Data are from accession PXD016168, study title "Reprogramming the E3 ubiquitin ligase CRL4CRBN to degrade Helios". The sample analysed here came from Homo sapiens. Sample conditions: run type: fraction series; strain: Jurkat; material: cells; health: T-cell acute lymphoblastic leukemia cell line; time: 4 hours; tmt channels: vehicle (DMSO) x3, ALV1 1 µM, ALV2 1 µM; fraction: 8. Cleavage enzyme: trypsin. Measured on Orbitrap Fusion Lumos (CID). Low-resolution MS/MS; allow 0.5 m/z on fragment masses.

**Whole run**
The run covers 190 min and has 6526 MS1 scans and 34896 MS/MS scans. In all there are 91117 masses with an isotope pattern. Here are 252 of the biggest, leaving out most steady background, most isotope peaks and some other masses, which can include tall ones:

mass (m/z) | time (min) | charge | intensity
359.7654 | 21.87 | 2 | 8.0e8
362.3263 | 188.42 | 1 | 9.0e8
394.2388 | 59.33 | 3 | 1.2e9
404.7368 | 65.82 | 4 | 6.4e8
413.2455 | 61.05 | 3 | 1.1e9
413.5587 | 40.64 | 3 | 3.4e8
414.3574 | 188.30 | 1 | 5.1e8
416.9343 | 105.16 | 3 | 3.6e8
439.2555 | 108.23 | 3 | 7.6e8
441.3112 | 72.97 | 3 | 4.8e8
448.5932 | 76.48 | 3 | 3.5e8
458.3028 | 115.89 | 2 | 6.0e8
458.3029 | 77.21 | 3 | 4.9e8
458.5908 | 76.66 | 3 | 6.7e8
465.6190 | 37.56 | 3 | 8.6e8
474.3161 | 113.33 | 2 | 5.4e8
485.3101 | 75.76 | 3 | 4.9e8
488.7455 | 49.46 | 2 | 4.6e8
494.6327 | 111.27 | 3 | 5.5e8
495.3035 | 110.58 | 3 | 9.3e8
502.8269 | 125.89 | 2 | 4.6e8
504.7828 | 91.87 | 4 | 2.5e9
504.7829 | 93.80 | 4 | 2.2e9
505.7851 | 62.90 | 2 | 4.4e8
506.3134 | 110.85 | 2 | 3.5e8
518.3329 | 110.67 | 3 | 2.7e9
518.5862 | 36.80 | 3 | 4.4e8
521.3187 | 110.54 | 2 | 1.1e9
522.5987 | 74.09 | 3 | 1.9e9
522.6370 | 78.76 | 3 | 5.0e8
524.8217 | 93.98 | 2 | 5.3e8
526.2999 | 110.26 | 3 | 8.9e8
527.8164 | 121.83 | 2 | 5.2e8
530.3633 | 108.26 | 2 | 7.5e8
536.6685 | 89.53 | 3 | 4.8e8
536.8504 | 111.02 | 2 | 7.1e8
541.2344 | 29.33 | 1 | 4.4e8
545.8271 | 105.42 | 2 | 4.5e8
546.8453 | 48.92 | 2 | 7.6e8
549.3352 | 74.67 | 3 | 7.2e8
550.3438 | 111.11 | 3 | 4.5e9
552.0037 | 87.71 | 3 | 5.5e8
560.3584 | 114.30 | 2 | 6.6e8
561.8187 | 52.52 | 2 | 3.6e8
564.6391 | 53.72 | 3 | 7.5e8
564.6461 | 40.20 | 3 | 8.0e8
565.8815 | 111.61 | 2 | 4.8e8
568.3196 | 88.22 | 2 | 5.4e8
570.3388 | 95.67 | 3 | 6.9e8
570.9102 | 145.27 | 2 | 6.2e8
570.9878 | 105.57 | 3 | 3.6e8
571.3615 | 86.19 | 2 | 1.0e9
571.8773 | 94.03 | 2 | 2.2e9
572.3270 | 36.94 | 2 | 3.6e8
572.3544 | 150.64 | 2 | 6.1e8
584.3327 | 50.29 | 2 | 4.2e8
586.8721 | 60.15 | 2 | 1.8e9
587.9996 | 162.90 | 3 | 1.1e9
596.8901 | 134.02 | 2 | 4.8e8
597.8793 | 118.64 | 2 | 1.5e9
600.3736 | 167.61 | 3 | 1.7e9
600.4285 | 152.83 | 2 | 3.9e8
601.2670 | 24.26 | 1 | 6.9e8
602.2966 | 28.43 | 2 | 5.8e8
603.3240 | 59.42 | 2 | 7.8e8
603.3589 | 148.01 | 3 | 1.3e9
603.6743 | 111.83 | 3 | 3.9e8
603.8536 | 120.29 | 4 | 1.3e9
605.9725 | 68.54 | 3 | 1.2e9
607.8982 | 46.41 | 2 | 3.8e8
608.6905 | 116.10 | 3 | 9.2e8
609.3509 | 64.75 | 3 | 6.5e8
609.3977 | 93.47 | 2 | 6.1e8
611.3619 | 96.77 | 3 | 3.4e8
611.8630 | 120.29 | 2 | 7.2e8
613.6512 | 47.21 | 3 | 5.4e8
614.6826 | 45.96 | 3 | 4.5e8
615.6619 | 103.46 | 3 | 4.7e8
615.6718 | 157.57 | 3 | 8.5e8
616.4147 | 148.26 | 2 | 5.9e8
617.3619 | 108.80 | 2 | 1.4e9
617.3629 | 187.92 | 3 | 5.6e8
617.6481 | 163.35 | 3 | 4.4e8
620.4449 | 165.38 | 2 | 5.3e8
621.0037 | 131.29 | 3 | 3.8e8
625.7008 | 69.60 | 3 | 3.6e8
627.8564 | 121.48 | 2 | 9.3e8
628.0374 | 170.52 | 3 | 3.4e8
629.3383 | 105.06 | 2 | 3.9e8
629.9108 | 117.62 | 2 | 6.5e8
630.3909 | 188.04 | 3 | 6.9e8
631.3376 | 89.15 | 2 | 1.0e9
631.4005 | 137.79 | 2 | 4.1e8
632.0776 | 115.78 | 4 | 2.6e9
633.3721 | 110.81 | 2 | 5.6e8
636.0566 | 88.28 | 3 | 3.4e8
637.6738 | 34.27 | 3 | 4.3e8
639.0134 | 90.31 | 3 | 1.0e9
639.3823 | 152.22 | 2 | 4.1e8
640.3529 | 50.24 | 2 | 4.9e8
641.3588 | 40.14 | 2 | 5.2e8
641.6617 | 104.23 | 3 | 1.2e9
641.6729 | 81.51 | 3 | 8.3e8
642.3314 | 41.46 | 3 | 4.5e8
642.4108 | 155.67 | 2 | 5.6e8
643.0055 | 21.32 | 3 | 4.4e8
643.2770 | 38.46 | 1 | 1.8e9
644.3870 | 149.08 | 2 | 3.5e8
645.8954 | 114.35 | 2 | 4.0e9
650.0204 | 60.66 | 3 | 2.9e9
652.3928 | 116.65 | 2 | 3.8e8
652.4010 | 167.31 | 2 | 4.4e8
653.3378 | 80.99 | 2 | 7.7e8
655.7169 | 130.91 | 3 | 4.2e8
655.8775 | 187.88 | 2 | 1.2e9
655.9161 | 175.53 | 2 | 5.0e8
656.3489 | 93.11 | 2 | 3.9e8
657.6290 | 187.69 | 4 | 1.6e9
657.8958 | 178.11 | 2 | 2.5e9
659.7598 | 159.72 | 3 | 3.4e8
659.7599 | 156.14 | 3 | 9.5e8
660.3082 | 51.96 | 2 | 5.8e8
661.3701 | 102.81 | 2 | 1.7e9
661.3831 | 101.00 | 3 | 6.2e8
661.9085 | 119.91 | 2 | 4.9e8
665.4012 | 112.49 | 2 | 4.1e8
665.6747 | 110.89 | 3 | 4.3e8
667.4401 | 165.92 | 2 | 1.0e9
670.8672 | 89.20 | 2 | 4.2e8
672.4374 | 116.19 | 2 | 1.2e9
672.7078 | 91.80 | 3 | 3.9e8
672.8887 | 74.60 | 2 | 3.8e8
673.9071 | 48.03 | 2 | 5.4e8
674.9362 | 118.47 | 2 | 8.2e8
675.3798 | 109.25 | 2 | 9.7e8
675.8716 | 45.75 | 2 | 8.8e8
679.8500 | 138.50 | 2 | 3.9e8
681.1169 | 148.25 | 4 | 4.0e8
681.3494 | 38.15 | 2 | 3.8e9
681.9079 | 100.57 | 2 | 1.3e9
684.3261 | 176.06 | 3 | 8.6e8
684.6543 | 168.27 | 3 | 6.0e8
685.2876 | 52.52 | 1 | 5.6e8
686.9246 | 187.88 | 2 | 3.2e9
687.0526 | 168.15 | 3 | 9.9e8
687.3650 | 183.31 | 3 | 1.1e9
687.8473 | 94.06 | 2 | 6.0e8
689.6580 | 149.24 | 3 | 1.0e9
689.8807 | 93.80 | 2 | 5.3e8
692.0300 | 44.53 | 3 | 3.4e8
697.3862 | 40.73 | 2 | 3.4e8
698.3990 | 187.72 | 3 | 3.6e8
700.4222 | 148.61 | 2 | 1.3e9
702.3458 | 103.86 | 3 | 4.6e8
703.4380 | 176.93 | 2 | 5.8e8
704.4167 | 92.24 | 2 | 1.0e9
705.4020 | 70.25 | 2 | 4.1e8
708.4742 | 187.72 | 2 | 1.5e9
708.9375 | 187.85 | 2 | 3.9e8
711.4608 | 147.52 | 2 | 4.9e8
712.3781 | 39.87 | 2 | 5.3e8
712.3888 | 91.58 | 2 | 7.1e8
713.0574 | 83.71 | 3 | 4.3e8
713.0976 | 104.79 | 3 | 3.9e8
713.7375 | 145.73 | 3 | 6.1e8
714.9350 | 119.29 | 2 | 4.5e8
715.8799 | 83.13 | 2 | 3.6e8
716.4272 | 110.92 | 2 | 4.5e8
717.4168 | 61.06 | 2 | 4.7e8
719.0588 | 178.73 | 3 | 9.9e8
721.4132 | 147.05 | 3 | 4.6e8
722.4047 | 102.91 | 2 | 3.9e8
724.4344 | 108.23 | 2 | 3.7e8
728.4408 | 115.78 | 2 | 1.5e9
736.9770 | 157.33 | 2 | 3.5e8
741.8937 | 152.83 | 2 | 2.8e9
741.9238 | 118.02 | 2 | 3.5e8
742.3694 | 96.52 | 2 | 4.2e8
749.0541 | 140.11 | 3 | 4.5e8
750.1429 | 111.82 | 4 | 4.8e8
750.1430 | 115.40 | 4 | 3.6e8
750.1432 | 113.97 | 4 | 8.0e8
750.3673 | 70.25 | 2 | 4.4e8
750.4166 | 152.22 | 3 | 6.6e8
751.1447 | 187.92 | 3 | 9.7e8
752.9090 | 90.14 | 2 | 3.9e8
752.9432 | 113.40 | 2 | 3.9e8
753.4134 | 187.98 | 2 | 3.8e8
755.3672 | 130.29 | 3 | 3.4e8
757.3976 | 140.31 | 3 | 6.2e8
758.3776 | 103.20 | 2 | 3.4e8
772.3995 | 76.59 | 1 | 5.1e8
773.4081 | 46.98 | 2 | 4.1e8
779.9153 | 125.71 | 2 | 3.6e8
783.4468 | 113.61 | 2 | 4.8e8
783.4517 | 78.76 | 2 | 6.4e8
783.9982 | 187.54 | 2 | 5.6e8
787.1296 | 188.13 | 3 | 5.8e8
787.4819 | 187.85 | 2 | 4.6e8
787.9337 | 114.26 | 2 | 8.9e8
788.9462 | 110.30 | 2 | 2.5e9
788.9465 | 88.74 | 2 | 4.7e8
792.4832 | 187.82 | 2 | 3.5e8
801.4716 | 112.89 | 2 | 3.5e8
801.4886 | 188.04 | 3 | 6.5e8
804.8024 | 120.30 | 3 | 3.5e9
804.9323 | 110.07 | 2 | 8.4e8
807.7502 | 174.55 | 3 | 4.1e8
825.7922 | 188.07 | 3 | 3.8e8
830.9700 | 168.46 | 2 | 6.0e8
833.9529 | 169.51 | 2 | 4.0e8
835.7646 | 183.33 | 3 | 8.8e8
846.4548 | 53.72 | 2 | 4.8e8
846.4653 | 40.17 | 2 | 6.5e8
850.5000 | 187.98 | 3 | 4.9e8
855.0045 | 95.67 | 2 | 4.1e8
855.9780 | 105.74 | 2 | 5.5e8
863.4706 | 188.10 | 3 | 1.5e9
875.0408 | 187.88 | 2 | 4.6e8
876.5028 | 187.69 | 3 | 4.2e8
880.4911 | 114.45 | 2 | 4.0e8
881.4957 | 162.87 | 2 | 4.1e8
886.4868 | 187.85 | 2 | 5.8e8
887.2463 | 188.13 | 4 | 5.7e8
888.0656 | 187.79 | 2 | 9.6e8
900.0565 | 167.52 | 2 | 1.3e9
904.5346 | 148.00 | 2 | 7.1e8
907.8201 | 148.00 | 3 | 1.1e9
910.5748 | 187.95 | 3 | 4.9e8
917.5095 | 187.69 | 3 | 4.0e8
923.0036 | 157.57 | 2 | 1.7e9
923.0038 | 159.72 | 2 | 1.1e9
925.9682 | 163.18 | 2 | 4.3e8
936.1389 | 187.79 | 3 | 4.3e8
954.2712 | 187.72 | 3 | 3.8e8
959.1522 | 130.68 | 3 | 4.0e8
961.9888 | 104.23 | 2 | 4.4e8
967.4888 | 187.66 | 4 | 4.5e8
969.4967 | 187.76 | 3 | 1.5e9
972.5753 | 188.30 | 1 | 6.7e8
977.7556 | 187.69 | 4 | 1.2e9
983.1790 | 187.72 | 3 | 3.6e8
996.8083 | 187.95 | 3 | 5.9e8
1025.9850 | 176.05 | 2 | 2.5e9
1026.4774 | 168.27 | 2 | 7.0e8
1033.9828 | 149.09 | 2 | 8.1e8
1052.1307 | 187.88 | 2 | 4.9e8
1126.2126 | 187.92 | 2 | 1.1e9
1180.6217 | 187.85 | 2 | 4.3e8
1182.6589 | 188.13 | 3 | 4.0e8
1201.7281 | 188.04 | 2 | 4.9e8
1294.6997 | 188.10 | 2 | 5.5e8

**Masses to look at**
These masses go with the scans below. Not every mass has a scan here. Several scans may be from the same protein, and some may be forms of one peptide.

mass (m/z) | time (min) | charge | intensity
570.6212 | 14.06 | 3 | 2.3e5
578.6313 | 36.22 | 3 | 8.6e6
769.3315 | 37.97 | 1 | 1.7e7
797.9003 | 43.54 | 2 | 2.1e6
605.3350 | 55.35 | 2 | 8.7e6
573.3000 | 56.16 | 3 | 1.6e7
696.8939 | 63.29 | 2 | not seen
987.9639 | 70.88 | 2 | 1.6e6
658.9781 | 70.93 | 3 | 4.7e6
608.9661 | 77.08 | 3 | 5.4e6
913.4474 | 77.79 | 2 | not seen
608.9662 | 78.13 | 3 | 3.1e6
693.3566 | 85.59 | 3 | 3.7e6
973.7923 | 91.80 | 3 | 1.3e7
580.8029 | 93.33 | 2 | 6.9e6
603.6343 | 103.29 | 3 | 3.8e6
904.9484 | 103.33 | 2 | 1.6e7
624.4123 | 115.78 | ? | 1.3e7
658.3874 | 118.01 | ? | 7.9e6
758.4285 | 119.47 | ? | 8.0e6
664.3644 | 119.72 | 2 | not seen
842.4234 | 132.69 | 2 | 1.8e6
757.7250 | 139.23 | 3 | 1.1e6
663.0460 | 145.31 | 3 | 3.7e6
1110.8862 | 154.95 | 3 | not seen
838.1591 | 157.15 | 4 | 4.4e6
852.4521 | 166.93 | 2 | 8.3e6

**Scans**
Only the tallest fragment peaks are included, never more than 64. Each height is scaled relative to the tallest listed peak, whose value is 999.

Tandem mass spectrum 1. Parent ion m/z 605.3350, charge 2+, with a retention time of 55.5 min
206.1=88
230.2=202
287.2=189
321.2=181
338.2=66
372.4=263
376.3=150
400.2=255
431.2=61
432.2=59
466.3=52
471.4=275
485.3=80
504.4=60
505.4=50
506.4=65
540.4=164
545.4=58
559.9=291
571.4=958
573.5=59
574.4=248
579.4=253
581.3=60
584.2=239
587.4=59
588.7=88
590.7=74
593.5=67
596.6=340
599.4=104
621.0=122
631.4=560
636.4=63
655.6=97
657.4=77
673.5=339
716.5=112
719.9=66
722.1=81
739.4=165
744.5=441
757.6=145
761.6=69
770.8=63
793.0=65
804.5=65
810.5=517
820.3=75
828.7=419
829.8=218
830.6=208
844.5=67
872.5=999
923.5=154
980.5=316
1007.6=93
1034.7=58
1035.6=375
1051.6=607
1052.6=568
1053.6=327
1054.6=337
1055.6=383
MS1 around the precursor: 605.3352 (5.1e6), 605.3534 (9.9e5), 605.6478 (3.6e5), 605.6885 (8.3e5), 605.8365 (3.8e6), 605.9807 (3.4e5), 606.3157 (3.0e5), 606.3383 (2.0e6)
Fragment ions: [(287.2, "b1"), (321.2, "y2-NH3"), (338.2, "y2"), (372.4, "a2"), (400.2, "b2"), (466.3, "y3"), (471.4, "b3"), (579.4, "y4"), (596.6, "parent-H2O(2+)"), (631.4, "b4"), (739.4, "y5"), (744.5, "b5"), (810.5, "y6"), (844.5, "a6"), (872.5, "b6"), (923.5, "y7"), (1007.6, "a7"), (1035.6, "b7")]
Peptide call: (tmt)-GIAC(cam)LQYR
Est. probability: 0.99
From: F-box/WD repeat-containing protein 1A (BTRC, Q9Y297) (or a close relative)

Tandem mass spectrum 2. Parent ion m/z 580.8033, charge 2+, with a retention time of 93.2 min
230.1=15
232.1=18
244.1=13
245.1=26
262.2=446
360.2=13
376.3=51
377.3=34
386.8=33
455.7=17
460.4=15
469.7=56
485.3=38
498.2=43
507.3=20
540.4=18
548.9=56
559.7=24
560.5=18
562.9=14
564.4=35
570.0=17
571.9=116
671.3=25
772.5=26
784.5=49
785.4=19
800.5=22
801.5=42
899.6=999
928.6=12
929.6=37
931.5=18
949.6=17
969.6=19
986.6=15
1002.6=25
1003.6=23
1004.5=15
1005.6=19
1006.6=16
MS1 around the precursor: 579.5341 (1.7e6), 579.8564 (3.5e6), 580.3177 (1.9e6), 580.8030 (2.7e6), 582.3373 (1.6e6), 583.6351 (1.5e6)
Fragment ions: [(245.1, "y2-NH3"), (262.2, "y2"), (571.9, "parent-H2O(2+)"), (671.3, "b3"), (899.6, "b5"), (986.6, "b6")]
Peptide call: (tmt)-FYMLDSR
Est. probability: 0.99
From: Kelch domain-containing protein 2 (KLHDC2, Q9Y2U9)

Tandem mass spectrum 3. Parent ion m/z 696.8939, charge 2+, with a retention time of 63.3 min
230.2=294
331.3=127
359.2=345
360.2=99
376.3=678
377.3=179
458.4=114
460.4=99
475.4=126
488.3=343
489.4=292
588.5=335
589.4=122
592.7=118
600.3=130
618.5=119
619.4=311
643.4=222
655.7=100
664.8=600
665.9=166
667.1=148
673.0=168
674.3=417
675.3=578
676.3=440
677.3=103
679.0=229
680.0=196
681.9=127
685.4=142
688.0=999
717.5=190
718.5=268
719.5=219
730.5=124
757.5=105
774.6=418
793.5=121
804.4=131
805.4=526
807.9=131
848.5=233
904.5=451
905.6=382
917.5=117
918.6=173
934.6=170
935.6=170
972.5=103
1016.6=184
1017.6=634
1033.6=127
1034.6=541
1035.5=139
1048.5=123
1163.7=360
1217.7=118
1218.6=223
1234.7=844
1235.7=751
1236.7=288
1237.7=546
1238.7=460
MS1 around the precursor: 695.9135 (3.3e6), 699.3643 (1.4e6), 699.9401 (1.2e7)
Fragment ions: [(331.3, "a1"), (359.2, "b1"), (360.2, "b1 iso1"), (376.3, "y1"), (377.3, "y1 iso1"), (460.4, "a2"), (488.3, "b2"), (489.4, "y2"), (588.5, "y3"), (589.4, "y3 iso1"), (619.4, "b3"), (688.0, "parent-H2O(2+)"), (717.5, "y4"), (757.5, "y5-NH3"), (774.6, "y5"), (805.4, "b5"), (904.5, "b6"), (905.6, "y6"), (1016.6, "y7-H2O"), (1017.6, "b7"), (1034.6, "y7"), (1035.5, "y7 iso1")]
Peptide call: (tmt)-EEMGEVLK(tmt)
Est. probability: 0.50
Runners-up: (tmt)-EEMGEVIK(tmt) (confidence 0.50)
These differ only by I and L, which have the same mass.
From: Speckle-type POZ protein-like (SPOPL, Q6IQ16) (or a close relative)

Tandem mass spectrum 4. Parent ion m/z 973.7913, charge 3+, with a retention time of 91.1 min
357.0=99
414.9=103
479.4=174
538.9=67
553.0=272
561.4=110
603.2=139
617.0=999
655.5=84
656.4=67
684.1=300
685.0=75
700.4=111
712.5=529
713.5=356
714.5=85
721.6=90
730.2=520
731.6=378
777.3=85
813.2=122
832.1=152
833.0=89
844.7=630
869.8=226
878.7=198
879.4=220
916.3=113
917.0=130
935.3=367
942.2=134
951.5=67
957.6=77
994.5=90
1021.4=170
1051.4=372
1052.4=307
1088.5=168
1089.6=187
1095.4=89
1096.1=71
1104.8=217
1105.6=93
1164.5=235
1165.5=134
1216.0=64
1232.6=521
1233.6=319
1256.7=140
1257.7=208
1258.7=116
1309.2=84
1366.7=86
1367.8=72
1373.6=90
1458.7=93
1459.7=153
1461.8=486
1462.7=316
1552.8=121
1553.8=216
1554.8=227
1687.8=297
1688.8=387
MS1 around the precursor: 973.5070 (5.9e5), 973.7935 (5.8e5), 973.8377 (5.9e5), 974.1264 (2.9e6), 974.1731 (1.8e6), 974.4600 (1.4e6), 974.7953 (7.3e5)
Fragment ions: [(414.9, "b5(2+)"), (479.4, "b6(2+)"), (553.0, "b7(2+)"), (617.0, "b8(2+)"), (700.4, "b4"), (730.2, "b10(2+)"), (731.6, "y14(2+)"), (844.7, "y16(2+)"), (878.7, "b13(2+) or y23(3+)"), (879.4, "y8"), (935.3, "b14(2+)"), (957.6, "b6"), (994.5, "y9"), (1021.4, "b16(2+)"), (1051.4, "y10"), (1052.4, "y10 iso1"), (1164.5, "y11"), (1165.5, "y11 iso1"), (1216.0, "b20(2+)"), (1232.6, "b8"), (1233.6, "b8 iso1"), (1458.7, "b10"), (1461.8, "y14"), (1462.7, "y14 iso1"), (1687.8, "y16"), (1688.8, "y16 iso1")]
Peptide call: (tmt)-GEFHQEFQPEPSLLGDSTNSGEER
Est. probability: 0.90
From: Leucine-rich repeat and calponin homology domain-containing protein 1 (LRCH1, Q9Y2L9)

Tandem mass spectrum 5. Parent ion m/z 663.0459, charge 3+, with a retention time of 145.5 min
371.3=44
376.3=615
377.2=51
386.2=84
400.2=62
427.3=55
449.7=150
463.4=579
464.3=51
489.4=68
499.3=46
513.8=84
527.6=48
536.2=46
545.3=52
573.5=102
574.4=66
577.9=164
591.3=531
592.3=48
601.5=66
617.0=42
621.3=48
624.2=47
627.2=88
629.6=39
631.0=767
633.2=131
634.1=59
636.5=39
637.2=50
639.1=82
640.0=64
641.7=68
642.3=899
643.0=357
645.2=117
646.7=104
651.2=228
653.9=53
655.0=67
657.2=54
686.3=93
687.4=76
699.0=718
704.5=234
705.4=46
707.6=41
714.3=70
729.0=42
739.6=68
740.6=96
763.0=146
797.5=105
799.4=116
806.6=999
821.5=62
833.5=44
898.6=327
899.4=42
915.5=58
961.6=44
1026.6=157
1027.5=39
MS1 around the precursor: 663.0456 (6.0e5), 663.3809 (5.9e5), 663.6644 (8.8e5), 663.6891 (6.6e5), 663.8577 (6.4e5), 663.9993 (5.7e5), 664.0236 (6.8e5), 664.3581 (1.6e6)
Fragment ions: [(376.3, "y1"), (377.2, "y1 iso1"), (449.7, "b6(2+)"), (463.4, "y2"), (464.3, "y2 iso1"), (513.8, "b7(2+)"), (545.3, "y7(2+)"), (577.9, "b8(2+)"), (591.3, "y3"), (592.3, "y3 iso1"), (642.3, "b9(2+)"), (651.2, "y9(2+)"), (686.3, "b4"), (699.0, "b10(2+)"), (704.5, "y4"), (705.4, "y4 iso1"), (763.0, "b11(2+)"), (797.5, "b12-H2O(2+)"), (799.4, "b5"), (806.6, "b12(2+)"), (833.5, "y5"), (898.6, "b6"), (899.4, "b6 iso1"), (961.6, "y6"), (1026.6, "b7"), (1027.5, "b7 iso1")]
Peptide call: (tmt)-NVENLVQQELQSK(tmt)
Est. probability: 0.99
From: Lysine-specific demethylase 5D (KDM5D, Q9BY66)

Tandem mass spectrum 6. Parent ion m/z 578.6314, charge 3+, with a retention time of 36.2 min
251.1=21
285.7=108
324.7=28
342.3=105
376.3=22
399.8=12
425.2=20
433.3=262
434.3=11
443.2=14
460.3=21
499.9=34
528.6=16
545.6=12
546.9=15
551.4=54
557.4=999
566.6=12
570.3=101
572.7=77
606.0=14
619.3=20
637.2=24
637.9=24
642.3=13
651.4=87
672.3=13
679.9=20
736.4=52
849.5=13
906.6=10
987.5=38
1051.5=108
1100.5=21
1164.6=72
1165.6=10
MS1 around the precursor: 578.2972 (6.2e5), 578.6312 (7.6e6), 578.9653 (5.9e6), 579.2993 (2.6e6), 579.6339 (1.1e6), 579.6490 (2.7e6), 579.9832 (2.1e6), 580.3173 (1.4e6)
Fragment ions: [(285.7, "y3(2+)"), (342.3, "y4(2+)"), (376.3, "y1"), (433.3, "y2"), (434.3, "y2 iso1"), (460.3, "b2"), (499.9, "y7(2+)"), (570.3, "y3"), (572.7, "parent-H2O(3+)"), (637.9, "y9(2+)"), (651.4, "b9(2+)"), (736.4, "b4"), (849.5, "b5"), (1051.5, "b7"), (1164.6, "b8"), (1165.6, "b8 iso1")]
Peptide call: (tmt)-DDM(ox)ELSDLHGK(tmt)
Est. probability: 0.99
From: Pyruvate dehydrogenase phosphatase regulatory subunit, mitochondrial (PDPR, Q8NCN5)

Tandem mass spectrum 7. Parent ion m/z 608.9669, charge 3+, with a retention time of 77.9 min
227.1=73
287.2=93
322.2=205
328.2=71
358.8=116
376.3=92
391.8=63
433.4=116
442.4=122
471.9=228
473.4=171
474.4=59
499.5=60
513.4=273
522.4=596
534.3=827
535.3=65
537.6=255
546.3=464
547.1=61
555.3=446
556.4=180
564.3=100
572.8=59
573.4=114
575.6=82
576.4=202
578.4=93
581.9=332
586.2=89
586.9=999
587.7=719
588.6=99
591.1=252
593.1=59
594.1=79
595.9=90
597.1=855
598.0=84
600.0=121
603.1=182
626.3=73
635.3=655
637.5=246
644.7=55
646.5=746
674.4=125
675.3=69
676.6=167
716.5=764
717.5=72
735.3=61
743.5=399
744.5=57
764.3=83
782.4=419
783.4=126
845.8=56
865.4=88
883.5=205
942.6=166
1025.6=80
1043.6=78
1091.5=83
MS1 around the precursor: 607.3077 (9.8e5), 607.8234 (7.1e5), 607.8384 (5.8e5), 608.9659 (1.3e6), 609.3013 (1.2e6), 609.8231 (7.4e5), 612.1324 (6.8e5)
Fragment ions: [(322.2, "y2"), (358.8, "b4(2+)"), (391.8, "y6(2+)"), (433.4, "y7-H2O(2+)"), (442.4, "b2 or y7(2+)"), (471.9, "b6(2+)"), (513.4, "b7-H2O(2+)"), (522.4, "b7(2+)"), (534.3, "y4"), (535.3, "y4 iso1"), (555.3, "y9(2+)"), (586.9, "b8-H2O(2+)"), (595.9, "b8(2+)"), (603.1, "parent-H2O(3+)"), (626.3, "y10-H2O(2+)"), (635.3, "y5"), (637.5, "b9-H2O(2+)"), (646.5, "b9(2+)"), (716.5, "b4"), (717.5, "b4 iso1"), (743.5, "b11-H2O(2+)"), (782.4, "y6"), (783.4, "y6 iso1"), (865.4, "y7-H2O"), (883.5, "y7"), (942.6, "b6"), (1025.6, "b7-H2O"), (1043.6, "b7"), (1091.5, "y9-H2O")]
Peptide call: (tmt)-LVNC(cam)PETFTPDM(ox)R
Est. probability: 0.99
From: Pyruvate dehydrogenase phosphatase regulatory subunit, mitochondrial (PDPR, Q8NCN5)

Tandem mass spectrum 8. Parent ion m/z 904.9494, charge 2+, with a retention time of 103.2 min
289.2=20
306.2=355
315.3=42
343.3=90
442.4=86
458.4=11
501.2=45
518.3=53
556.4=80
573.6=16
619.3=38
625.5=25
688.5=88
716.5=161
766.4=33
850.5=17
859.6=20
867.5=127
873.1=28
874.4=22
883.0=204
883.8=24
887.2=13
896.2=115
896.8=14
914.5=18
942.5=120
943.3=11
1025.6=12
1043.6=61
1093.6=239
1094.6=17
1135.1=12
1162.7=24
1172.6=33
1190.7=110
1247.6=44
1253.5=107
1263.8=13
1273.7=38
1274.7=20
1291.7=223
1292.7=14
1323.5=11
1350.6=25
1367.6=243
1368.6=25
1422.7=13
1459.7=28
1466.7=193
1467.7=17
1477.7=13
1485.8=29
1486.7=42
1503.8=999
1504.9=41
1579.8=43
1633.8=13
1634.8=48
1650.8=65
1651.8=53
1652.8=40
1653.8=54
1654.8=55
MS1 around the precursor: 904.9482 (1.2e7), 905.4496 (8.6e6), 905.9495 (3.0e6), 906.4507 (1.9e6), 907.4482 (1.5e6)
Relative to scan 7, this peptide measures about 15.99 Da lighter. The peaks in common include that scan's b4, b6 and b7. Moved by the same mass: scan 7's y2 to 306.2, y4 to 518.3, y5 to 619.3, y6 to 766.4, y7 to 867.5.
Fragment ions: [(289.2, "y2-NH3"), (306.2, "y2"), (315.3, "a1"), (343.3, "b1"), (442.4, "b2"), (501.2, "y4-NH3"), (518.3, "y4"), (556.4, "b3"), (619.3, "y5"), (688.5, "a4"), (716.5, "b4"), (766.4, "y6"), (867.5, "y7"), (896.2, "parent-H2O(2+)"), (942.5, "b6"), (943.3, "b6 iso1"), (1025.6, "b7-H2O"), (1043.6, "b7"), (1093.6, "y9"), (1094.6, "y9 iso1"), (1162.7, "a8"), (1172.6, "b8-H2O"), (1190.7, "b8"), (1253.5, "y10"), (1273.7, "b9-H2O"), (1291.7, "b9"), (1292.7, "b9 iso1"), (1350.6, "y11-NH3"), (1367.6, "y11"), (1368.6, "y11 iso1"), (1466.7, "y12"), (1467.7, "y12 iso1"), (1485.8, "b11-H2O"), (1486.7, "b11-NH3"), (1503.8, "b11"), (1504.9, "b11 iso1"), (1634.8, "b12")]
Peptide call: (tmt)-LVNC(cam)PETFTPDMR
Est. probability: 0.99
From: Pyruvate dehydrogenase phosphatase regulatory subunit, mitochondrial (PDPR, Q8NCN5)

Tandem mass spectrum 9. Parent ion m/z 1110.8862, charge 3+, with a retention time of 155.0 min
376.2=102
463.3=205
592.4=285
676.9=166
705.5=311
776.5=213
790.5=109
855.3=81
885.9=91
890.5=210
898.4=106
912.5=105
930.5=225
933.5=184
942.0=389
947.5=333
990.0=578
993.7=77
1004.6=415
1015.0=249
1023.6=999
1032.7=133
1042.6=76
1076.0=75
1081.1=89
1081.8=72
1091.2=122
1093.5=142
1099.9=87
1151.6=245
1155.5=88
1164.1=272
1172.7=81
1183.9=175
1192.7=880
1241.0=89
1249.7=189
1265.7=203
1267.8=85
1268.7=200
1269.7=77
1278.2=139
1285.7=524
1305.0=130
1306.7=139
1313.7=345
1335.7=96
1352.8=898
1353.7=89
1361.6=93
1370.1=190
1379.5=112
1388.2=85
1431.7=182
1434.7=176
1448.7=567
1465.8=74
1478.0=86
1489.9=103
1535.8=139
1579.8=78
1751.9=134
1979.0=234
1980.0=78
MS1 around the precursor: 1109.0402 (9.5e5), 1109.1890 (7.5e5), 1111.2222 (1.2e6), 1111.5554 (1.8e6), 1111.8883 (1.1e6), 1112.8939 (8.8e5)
Fragment ions: [(376.2, "y1"), (463.3, "y2"), (592.4, "y3"), (676.9, "y10(2+)"), (705.5, "y4"), (776.5, "y5"), (790.5, "y12(2+)"), (890.5, "y6"), (898.4, "y14(2+)"), (930.5, "b8-NH3"), (942.0, "y15(2+)"), (947.5, "b8"), (990.0, "b18(2+)"), (1004.6, "y7"), (1023.6, "y16(2+)"), (1081.8, "b20-H2O(2+)"), (1151.6, "y8"), (1164.1, "b21(2+)"), (1172.7, "b11"), (1192.7, "y20(2+)"), (1249.7, "y21(2+)"), (1265.7, "y9"), (1268.7, "b12-NH3"), (1269.7, "b12-NH3 iso1"), (1278.2, "b23(2+)"), (1285.7, "b12"), (1306.7, "y22(2+)"), (1313.7, "b24(2+)"), (1335.7, "y10-NH3"), (1352.8, "y10"), (1353.7, "y10 iso1"), (1370.1, "b25(2+)"), (1388.2, "y23(2+)"), (1431.7, "b13-NH3"), (1434.7, "b26(2+)"), (1448.7, "b13"), (1465.8, "y11"), (1535.8, "b14"), (1579.8, "y12"), (1751.9, "b16"), (1979.0, "b18"), (1980.0, "b18 iso1")]
Peptide call: VITNQYNNPAGLYSSENISNFNNALESK(tmt)
Est. probability: 0.99
From: PDZ and LIM domain protein 1 (PDLIM1, O00151)

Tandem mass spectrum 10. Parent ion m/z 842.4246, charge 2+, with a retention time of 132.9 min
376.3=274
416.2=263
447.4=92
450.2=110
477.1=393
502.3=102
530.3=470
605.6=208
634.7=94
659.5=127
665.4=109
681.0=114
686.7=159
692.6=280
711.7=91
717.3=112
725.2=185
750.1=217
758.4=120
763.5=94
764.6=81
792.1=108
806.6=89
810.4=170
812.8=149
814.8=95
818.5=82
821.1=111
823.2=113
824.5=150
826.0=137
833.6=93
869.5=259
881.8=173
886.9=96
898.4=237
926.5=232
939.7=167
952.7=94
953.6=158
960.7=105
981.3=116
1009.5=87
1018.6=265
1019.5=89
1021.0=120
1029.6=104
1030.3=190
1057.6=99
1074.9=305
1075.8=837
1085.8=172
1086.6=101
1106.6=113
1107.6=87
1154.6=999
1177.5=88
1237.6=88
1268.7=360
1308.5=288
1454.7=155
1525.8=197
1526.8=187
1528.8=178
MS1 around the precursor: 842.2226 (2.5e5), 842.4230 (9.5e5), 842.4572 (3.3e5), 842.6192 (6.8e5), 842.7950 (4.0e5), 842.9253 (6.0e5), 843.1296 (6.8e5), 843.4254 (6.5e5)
Fragment ions: [(376.3, "y1"), (416.2, "b1"), (502.3, "a2"), (530.3, "b2"), (665.4, "y3"), (758.4, "b4"), (833.6, "parent-H2O(2+)"), (869.5, "y5"), (926.5, "y6"), (1057.6, "y7"), (1154.6, "y8"), (1268.7, "y9"), (1308.5, "b9")]
Peptide call: (tmt)-WNPMGGFC(cam)EK(tmt)
Est. probability: 0.99
From: Tectonin beta-propeller repeat-containing protein 1 (TECPR1, Q7Z6L1)

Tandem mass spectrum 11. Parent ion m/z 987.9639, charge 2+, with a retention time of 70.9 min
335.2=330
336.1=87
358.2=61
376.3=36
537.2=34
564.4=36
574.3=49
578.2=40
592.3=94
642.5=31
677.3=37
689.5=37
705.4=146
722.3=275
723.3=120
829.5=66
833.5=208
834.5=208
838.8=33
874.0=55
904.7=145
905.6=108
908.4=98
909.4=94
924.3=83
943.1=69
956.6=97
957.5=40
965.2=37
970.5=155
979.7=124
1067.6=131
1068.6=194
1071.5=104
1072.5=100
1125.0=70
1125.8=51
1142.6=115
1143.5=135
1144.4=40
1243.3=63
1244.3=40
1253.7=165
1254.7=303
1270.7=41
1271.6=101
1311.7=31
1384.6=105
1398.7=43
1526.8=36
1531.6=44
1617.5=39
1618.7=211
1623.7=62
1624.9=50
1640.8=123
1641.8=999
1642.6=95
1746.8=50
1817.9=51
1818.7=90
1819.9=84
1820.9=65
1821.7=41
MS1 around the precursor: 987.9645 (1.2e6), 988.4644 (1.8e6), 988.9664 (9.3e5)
Fragment ions: [(335.2, "y2"), (358.2, "b1"), (564.4, "a3"), (574.3, "b3-H2O"), (578.2, "y5"), (592.3, "b3"), (705.4, "b4"), (722.3, "y7"), (723.3, "y7 iso1"), (833.5, "b5"), (904.7, "b6"), (905.6, "b6 iso1"), (908.4, "y9"), (1067.6, "b7"), (1071.5, "y10"), (1142.6, "y11"), (1253.7, "b9"), (1270.7, "y12"), (1623.7, "b14-NH3"), (1624.9, "b14-NH3 iso1"), (1640.8, "b14")]
Peptide call: (tmt)-QSFLQAYGEGSGADC(cam)R
Est. probability: 0.99
From: MRN complex-interacting protein (MRNIP, Q6NTE8)

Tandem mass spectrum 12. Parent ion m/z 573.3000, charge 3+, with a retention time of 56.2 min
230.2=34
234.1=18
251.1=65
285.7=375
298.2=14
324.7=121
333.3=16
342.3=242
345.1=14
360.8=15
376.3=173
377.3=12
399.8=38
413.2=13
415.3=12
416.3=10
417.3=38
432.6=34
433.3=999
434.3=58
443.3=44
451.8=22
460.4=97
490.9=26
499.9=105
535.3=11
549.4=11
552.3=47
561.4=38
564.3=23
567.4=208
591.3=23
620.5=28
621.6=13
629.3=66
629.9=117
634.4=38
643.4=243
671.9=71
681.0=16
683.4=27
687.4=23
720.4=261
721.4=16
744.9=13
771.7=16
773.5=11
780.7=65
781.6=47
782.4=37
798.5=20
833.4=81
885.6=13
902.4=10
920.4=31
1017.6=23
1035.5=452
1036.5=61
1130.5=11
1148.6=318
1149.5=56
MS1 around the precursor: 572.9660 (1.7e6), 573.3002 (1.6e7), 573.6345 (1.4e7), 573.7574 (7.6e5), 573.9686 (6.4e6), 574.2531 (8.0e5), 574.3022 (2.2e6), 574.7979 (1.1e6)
Relative to scan 6, the neutral mass is about 15.99 Da lighter. The peaks in common include that scan's b2, y1, y2, y3(2+), y4(2+) and y7(2+). Shifted by that mass, divided by the ion's charge: scan 6's b4 to 720.4, b5 to 833.4, b7 to 1035.5, b8 to 1148.6, b9(2+) to 643.4.
Fragment ions: [(285.7, "y3(2+)"), (342.3, "y4(2+)"), (376.3, "y1"), (377.3, "y1 iso1"), (399.8, "y5(2+)"), (417.3, "b5(2+)"), (433.3, "y2"), (451.8, "b6-H2O(2+)"), (460.4, "b2"), (490.9, "y7-H2O(2+)"), (499.9, "y7(2+)"), (552.3, "y3-H2O"), (564.3, "y8(2+)"), (567.4, "parent-H2O(3+)"), (591.3, "b3"), (629.9, "y9(2+)"), (634.4, "b9-H2O(2+)"), (643.4, "b9(2+)"), (671.9, "b10(2+)"), (683.4, "y4"), (687.4, "y10(2+)"), (720.4, "b4"), (721.4, "b4 iso1"), (798.5, "y5"), (833.4, "b5"), (920.4, "b6"), (1035.5, "b7"), (1036.5, "b7 iso1"), (1148.6, "b8"), (1149.5, "b8 iso1")]
Peptide call: (tmt)-DDMELSDLHGK(tmt)
Est. probability: 0.99
From: Pyruvate dehydrogenase phosphatase regulatory subunit, mitochondrial (PDPR, Q8NCN5)

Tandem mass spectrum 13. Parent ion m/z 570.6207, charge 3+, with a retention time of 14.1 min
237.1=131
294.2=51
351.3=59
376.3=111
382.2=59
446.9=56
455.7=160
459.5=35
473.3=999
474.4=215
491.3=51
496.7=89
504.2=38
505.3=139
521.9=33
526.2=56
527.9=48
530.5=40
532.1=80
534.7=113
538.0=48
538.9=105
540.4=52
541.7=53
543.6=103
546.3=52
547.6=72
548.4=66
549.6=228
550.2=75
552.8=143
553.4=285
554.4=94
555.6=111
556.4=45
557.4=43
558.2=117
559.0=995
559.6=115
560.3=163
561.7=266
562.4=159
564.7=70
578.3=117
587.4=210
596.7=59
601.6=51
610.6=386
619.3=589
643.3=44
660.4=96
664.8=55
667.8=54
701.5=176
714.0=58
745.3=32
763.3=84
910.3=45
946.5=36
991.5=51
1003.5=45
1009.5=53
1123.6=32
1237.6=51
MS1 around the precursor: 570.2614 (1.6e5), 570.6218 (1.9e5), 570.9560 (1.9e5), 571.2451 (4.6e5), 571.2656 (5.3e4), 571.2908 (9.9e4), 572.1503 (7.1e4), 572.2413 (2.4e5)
Fragment ions: [(237.1, "y2(2+)"), (294.2, "y3(2+)"), (351.3, "y4(2+)"), (376.3, "y1"), (455.7, "b8(2+)"), (473.3, "y2"), (505.3, "b9(2+)"), (553.4, "b10-H2O(2+)"), (560.3, "b5-H2O"), (562.4, "b10(2+)"), (578.3, "b5"), (587.4, "y3"), (619.3, "b11(2+)"), (664.8, "y10(2+)"), (667.8, "b12(2+)"), (701.5, "y4"), (745.3, "b7-H2O"), (763.3, "b7"), (910.3, "b8"), (991.5, "b9-H2O"), (1009.5, "b9"), (1123.6, "b10"), (1237.6, "b11")]
Peptide call: EHDPVGQM(ox)VNNPK(tmt)
Est. probability: 0.99
From: Exportin-2 (CSE1L, P55060)

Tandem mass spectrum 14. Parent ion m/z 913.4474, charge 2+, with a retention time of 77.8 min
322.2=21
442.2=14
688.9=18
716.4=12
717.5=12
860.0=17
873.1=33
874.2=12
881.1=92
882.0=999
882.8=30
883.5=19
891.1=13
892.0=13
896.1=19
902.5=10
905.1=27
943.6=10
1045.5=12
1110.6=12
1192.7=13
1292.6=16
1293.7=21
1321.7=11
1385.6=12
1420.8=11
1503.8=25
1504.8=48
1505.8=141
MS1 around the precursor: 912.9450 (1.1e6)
Fragment ions: [(322.2, "y2"), (716.4, "b4"), (1503.8, "b11")]
Peptide call: (tmt)-LVNC(cam)PETFTPDM(ox)R at M+1
Est. probability: 0.70
From: Pyruvate dehydrogenase phosphatase regulatory subunit, mitochondrial (PDPR, Q8NCN5), if the peptide is right

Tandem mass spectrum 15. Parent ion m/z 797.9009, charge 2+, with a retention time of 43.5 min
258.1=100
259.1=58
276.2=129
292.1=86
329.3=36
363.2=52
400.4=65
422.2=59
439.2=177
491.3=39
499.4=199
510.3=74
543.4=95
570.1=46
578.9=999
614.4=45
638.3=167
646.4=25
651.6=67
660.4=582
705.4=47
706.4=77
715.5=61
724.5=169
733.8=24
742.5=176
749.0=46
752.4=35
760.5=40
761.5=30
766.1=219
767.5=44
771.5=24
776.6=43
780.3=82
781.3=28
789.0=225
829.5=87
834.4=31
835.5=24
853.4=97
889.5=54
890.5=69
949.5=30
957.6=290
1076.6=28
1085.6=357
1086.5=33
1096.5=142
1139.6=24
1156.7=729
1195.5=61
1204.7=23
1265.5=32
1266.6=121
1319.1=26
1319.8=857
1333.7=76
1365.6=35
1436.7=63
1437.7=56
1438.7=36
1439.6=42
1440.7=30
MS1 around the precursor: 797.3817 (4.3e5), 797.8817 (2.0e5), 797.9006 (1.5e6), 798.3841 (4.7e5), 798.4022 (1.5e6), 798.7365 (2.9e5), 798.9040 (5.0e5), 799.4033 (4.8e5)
Fragment ions: [(258.1, "y2-H2O"), (276.2, "y2"), (400.4, "b2"), (422.2, "y3-NH3"), (439.2, "y3"), (499.4, "b3"), (510.3, "y4"), (614.4, "b4"), (638.3, "y5"), (724.5, "b5-H2O"), (742.5, "b5"), (789.0, "parent-H2O(2+)"), (829.5, "b6"), (853.4, "y7"), (957.6, "b7"), (1085.6, "b8"), (1086.5, "b8 iso1"), (1096.5, "y9"), (1139.6, "b9-NH3"), (1156.7, "b9"), (1195.5, "y10"), (1319.8, "b10")]
Peptide call: (tmt)-GIVDQSQQAYQE
Est. probability: 0.99
From: 14-3-3 protein zeta/delta (YWHAZ, P63104)

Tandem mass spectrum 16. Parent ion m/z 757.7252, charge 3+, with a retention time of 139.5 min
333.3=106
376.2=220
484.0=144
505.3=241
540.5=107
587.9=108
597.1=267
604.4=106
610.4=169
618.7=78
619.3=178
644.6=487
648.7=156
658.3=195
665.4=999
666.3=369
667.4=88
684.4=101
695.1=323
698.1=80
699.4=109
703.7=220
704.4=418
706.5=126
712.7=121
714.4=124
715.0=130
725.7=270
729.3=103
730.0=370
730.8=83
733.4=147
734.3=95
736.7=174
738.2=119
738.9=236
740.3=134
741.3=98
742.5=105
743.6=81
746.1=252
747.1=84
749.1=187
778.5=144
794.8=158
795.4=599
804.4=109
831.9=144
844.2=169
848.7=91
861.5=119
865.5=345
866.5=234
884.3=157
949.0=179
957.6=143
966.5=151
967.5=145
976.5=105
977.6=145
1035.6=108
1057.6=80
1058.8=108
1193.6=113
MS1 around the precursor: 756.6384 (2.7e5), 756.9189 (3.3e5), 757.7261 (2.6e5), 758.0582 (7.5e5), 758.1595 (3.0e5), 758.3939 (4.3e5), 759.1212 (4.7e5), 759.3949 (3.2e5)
Fragment ions: [(376.2, "y1"), (484.0, "y6(2+)"), (505.3, "y2"), (540.5, "y7(2+)"), (597.1, "b8(2+)"), (604.4, "b3"), (644.6, "b9-H2O(2+)"), (648.7, "y9(2+)"), (665.4, "y3"), (666.3, "y3 iso1"), (695.1, "b10-H2O(2+)"), (712.7, "y10(2+)"), (733.4, "b4"), (778.5, "y4"), (865.5, "y5"), (866.5, "y5 iso1"), (966.5, "y6"), (976.5, "b6")]
Peptide call: (tmt)-NLFEDQN(deam)TLTSIC(cam)EK(tmt)
Est. probability: 0.70
Runners-up: (tmt)-NLFEDQ(deam)NTLTSIC(cam)EK(tmt) (confidence 0.20); (tmt)-N(deam)LFEDQNTLTSIC(cam)EK(tmt) (confidence 0.05)
The peaks do not settle the modification site.
From: Exportin-2 (CSE1L, P55060)

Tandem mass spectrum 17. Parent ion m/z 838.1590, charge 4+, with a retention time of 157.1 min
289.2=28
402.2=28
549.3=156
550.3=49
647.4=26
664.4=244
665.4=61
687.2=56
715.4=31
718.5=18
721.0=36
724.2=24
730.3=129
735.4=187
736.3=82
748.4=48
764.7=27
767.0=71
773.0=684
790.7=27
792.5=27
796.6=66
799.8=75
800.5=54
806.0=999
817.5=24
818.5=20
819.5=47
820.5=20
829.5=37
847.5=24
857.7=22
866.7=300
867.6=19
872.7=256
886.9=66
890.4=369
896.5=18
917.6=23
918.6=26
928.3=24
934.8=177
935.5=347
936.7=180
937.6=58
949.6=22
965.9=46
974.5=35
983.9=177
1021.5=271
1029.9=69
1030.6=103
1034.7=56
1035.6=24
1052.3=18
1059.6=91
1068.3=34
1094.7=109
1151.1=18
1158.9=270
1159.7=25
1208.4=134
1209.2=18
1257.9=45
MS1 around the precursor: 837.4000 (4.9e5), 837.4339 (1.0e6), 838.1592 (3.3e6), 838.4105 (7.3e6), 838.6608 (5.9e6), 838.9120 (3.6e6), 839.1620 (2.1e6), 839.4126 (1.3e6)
Fragment ions: [(289.2, "y2"), (402.2, "y3"), (549.3, "y4"), (550.3, "y4 iso1"), (664.4, "y5"), (665.4, "y5 iso1"), (721.0, "b10(2+)"), (730.3, "b17(3+) or y13-H2O(2+)"), (735.4, "y6"), (736.3, "y6 iso1"), (773.0, "b18(3+)"), (796.6, "b5"), (806.0, "b19(3+)"), (819.5, "y7-NH3"), (820.5, "y7-NH3 iso1"), (847.5, "y15(2+)"), (872.7, "b21(3+)"), (917.6, "y8-H2O"), (918.6, "y8-NH3"), (934.8, "b23(3+)"), (935.5, "y8"), (936.7, "y8 iso1"), (983.9, "b24(3+)"), (1034.7, "y9"), (1035.6, "y9 iso1"), (1059.6, "b26(3+)"), (1094.7, "b17(2+)"), (1158.9, "b18(2+)"), (1208.4, "b19(2+)")]
Peptide call: (tmt)-HVC(cam)LGFVHNFSEDTGEEQVVTADFINR
Est. probability: 0.99
From: Pyruvate dehydrogenase phosphatase regulatory subunit, mitochondrial (PDPR, Q8NCN5)

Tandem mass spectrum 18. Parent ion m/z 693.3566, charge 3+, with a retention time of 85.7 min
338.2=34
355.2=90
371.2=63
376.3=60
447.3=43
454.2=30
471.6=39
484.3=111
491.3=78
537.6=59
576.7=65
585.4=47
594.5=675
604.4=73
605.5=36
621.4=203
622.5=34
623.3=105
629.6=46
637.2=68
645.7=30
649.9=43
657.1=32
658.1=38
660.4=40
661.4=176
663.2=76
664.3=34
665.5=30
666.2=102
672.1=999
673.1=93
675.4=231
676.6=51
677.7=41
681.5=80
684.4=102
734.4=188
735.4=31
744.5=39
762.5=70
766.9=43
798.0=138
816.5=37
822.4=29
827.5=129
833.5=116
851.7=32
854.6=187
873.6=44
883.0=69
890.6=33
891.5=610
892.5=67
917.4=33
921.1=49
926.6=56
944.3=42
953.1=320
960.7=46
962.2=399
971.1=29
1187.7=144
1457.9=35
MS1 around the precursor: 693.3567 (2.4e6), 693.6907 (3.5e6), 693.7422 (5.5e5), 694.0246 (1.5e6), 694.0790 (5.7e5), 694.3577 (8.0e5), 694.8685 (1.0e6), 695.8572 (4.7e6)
Fragment ions: [(371.2, "y4"), (484.3, "y5"), (491.3, "b2"), (594.5, "y11(2+)"), (604.4, "b3"), (605.5, "b3 iso1"), (621.4, "y6"), (622.5, "y6 iso1"), (623.3, "b9(2+)"), (675.4, "b4"), (734.4, "y7"), (735.4, "y7 iso1"), (744.5, "b5-H2O"), (762.5, "b5"), (798.0, "b12(2+)"), (833.5, "y8"), (854.6, "b13(2+)"), (873.6, "b6-H2O"), (883.0, "b14(2+)"), (891.5, "b6"), (892.5, "b6 iso1"), (926.6, "b15(2+)"), (953.1, "b16-H2O(2+)"), (962.2, "b16(2+)"), (1187.7, "y11"), (1457.9, "b11")]
Peptide call: (tmt)-M(ox)NLASEPQEVLHIGSAH
Est. probability: 0.99
From: PDZ and LIM domain protein 1 (PDLIM1, O00151)

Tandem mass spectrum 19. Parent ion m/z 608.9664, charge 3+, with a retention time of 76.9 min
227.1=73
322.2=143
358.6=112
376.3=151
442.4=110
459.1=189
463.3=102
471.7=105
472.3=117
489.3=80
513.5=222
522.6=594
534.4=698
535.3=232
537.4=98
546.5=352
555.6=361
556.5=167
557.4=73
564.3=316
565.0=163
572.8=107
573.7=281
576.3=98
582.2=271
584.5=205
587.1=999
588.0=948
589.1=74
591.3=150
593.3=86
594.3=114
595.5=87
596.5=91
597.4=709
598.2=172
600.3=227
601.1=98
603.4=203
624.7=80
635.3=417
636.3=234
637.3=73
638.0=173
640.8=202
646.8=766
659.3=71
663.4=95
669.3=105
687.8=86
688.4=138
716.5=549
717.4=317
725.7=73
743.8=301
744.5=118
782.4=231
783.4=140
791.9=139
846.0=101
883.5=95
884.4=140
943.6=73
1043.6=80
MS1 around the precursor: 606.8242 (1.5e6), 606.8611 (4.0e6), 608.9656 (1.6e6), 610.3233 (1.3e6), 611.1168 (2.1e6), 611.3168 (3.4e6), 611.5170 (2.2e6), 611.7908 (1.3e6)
Same precursor as scan 7. Shared peaks include that scan's b7(2+), b9(2+), y2, y4, y5, y6, y7 and y9(2+).
Fragment ions: [(322.2, "y2"), (442.4, "b2 or y7(2+)"), (513.5, "b7-H2O(2+)"), (522.6, "b7(2+)"), (534.4, "y4"), (535.3, "y4 iso1"), (555.6, "y9(2+)"), (587.1, "b8-H2O(2+)"), (603.4, "parent-H2O(3+)"), (635.3, "y5"), (646.8, "b9(2+)"), (716.5, "b4"), (717.4, "b4 iso1"), (743.8, "b11-H2O(2+)"), (782.4, "y6"), (783.4, "y6 iso1"), (883.5, "y7"), (1043.6, "b7")]
Peptide call: (tmt)-LVNC(cam)PETFTPDM(ox)R
Est. probability: 0.99
From: Pyruvate dehydrogenase phosphatase regulatory subunit, mitochondrial (PDPR, Q8NCN5)

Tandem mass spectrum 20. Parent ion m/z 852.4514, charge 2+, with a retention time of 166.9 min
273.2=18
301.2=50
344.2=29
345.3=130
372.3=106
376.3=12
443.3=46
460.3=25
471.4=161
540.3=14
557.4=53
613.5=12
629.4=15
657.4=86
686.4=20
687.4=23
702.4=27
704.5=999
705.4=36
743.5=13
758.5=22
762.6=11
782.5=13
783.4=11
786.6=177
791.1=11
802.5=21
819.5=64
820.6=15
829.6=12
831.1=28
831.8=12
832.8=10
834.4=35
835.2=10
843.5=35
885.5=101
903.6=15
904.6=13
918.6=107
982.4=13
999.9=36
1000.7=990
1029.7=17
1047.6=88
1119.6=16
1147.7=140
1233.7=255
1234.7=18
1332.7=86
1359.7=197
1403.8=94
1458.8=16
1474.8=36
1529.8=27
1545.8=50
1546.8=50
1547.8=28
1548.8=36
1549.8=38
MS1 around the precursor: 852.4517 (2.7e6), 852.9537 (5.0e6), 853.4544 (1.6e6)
Fragment ions: [(301.2, "b1"), (345.3, "y3"), (372.3, "b2"), (460.3, "y4"), (471.4, "b3"), (557.4, "y5"), (657.4, "b4"), (686.4, "y6-H2O"), (687.4, "y6-NH3"), (702.4, "y12(2+)"), (704.5, "y6"), (705.4, "y6 iso1"), (758.5, "a5"), (786.6, "b5"), (802.5, "y7-NH3"), (819.5, "y7"), (820.6, "y7 iso1"), (843.5, "parent-H2O(2+)"), (885.5, "b6"), (918.6, "y8"), (1000.7, "b7"), (1047.6, "y9"), (1147.7, "b8"), (1233.7, "y10"), (1234.7, "y10 iso1"), (1332.7, "y11"), (1359.7, "b10"), (1403.8, "y12"), (1458.8, "b11"), (1529.8, "b12")]
Peptide call: (tmt)-AAVWEVDFPDVAR
Est. probability: 0.99
From: tRNA wybutosine-synthesizing protein 4 (LCMT2, O60294)

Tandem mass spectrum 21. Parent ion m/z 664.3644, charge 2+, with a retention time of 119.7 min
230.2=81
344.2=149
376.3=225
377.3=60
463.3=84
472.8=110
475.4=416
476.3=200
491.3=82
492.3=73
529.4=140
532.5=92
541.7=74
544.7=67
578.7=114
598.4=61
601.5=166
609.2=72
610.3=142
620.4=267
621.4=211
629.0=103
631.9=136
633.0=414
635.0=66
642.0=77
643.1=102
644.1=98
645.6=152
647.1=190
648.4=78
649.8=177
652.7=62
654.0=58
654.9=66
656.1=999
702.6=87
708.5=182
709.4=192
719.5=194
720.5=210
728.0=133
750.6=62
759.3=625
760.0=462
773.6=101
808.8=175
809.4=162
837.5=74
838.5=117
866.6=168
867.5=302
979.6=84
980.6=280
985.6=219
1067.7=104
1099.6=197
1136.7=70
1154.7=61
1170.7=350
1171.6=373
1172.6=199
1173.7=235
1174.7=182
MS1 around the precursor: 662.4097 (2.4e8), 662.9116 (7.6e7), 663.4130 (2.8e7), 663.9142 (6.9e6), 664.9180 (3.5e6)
Fragment ions: [(344.2, "b1"), (463.3, "a2"), (491.3, "b2"), (620.4, "b3"), (702.6, "b4-NH3"), (708.5, "y6"), (719.5, "b4"), (837.5, "y7"), (866.6, "b5"), (979.6, "b6"), (1136.7, "b8-NH3")]
Peptide call: (tmt)-NFEVFLSSR
Est. probability: 0.99
From: Kinase D-interacting substrate of 220 kDa (KIDINS220, Q9ULH0)

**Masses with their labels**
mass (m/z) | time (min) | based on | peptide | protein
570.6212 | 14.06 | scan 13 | EHDPVGQM(ox)VNNPK(tmt) | CSE1L
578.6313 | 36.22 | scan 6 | (tmt)-DDM(ox)ELSDLHGK(tmt) | PDPR
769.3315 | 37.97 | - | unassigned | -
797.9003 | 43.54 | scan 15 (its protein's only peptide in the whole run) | (tmt)-GIVDQSQQAYQE | YWHAZ (rests on one peptide)
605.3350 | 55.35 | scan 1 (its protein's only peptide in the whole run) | (tmt)-GIAC(cam)LQYR | BTRC (or a close relative) (rests on one peptide)
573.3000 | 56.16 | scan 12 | (tmt)-DDMELSDLHGK(tmt) | PDPR
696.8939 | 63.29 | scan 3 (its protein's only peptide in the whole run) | (tmt)-EEMGEVLK(tmt) (I or L uncertain) | SPOPL (or a close relative) (rests on one peptide)
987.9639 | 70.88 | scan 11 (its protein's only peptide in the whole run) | (tmt)-QSFLQAYGEGSGADC(cam)R | MRNIP (rests on one peptide)
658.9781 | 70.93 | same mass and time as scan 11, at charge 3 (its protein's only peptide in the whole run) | (tmt)-QSFLQAYGEGSGADC(cam)R | MRNIP (rests on one peptide)
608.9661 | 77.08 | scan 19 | (tmt)-LVNC(cam)PETFTPDM(ox)R | PDPR
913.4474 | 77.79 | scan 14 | (tmt)-LVNC(cam)PETFTPDM(ox)R at M+1 (uncertain) | PDPR, if the peptide is right
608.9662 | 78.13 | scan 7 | (tmt)-LVNC(cam)PETFTPDM(ox)R | PDPR
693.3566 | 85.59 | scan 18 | (tmt)-M(ox)NLASEPQEVLHIGSAH | PDLIM1
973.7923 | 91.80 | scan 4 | (tmt)-GEFHQEFQPEPSLLGDSTNSGEER | LRCH1
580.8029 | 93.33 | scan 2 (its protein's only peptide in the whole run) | (tmt)-FYMLDSR | KLHDC2 (rests on one peptide)
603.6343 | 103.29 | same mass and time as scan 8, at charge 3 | (tmt)-LVNC(cam)PETFTPDMR | PDPR
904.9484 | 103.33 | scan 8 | (tmt)-LVNC(cam)PETFTPDMR | PDPR
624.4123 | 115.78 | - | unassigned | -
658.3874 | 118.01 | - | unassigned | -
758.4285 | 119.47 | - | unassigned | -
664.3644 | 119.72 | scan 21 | (tmt)-NFEVFLSSR | KIDINS220
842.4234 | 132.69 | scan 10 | (tmt)-WNPMGGFC(cam)EK(tmt) | TECPR1
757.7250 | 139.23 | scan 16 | (tmt)-NLFEDQN(deam)TLTSIC(cam)EK(tmt) (site uncertain) | CSE1L
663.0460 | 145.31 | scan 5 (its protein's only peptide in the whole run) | (tmt)-NVENLVQQELQSK(tmt) | KDM5D (rests on one peptide)
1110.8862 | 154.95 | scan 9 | VITNQYNNPAGLYSSENISNFNNALESK(tmt) | PDLIM1
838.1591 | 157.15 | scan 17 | (tmt)-HVC(cam)LGFVHNFSEDTGEEQVVTADFINR | PDPR
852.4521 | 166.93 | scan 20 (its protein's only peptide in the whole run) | (tmt)-AAVWEVDFPDVAR | LCMT2 (rests on one peptide)

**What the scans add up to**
- Scans 6, 7, 8, 12, 17 and 19: 3 peptides of Pyruvate dehydrogenase phosphatase regulatory subunit, mitochondrial (PDPR, Q8NCN5). These scans cover residues 354-366, 811-837 and 869-879 of its 879 residues. Scan 14 may belong here too.
- Scans 9 and 18: 2 peptides of PDZ and LIM domain protein 1 (PDLIM1, O00151). These scans cover residues 104-120 and 139-166 of its 329 residues.
- Scans 13 and 16: 2 peptides of Exportin-2 (CSE1L, P55060). These scans cover residues 332-346 and 913-925 of its 971 residues.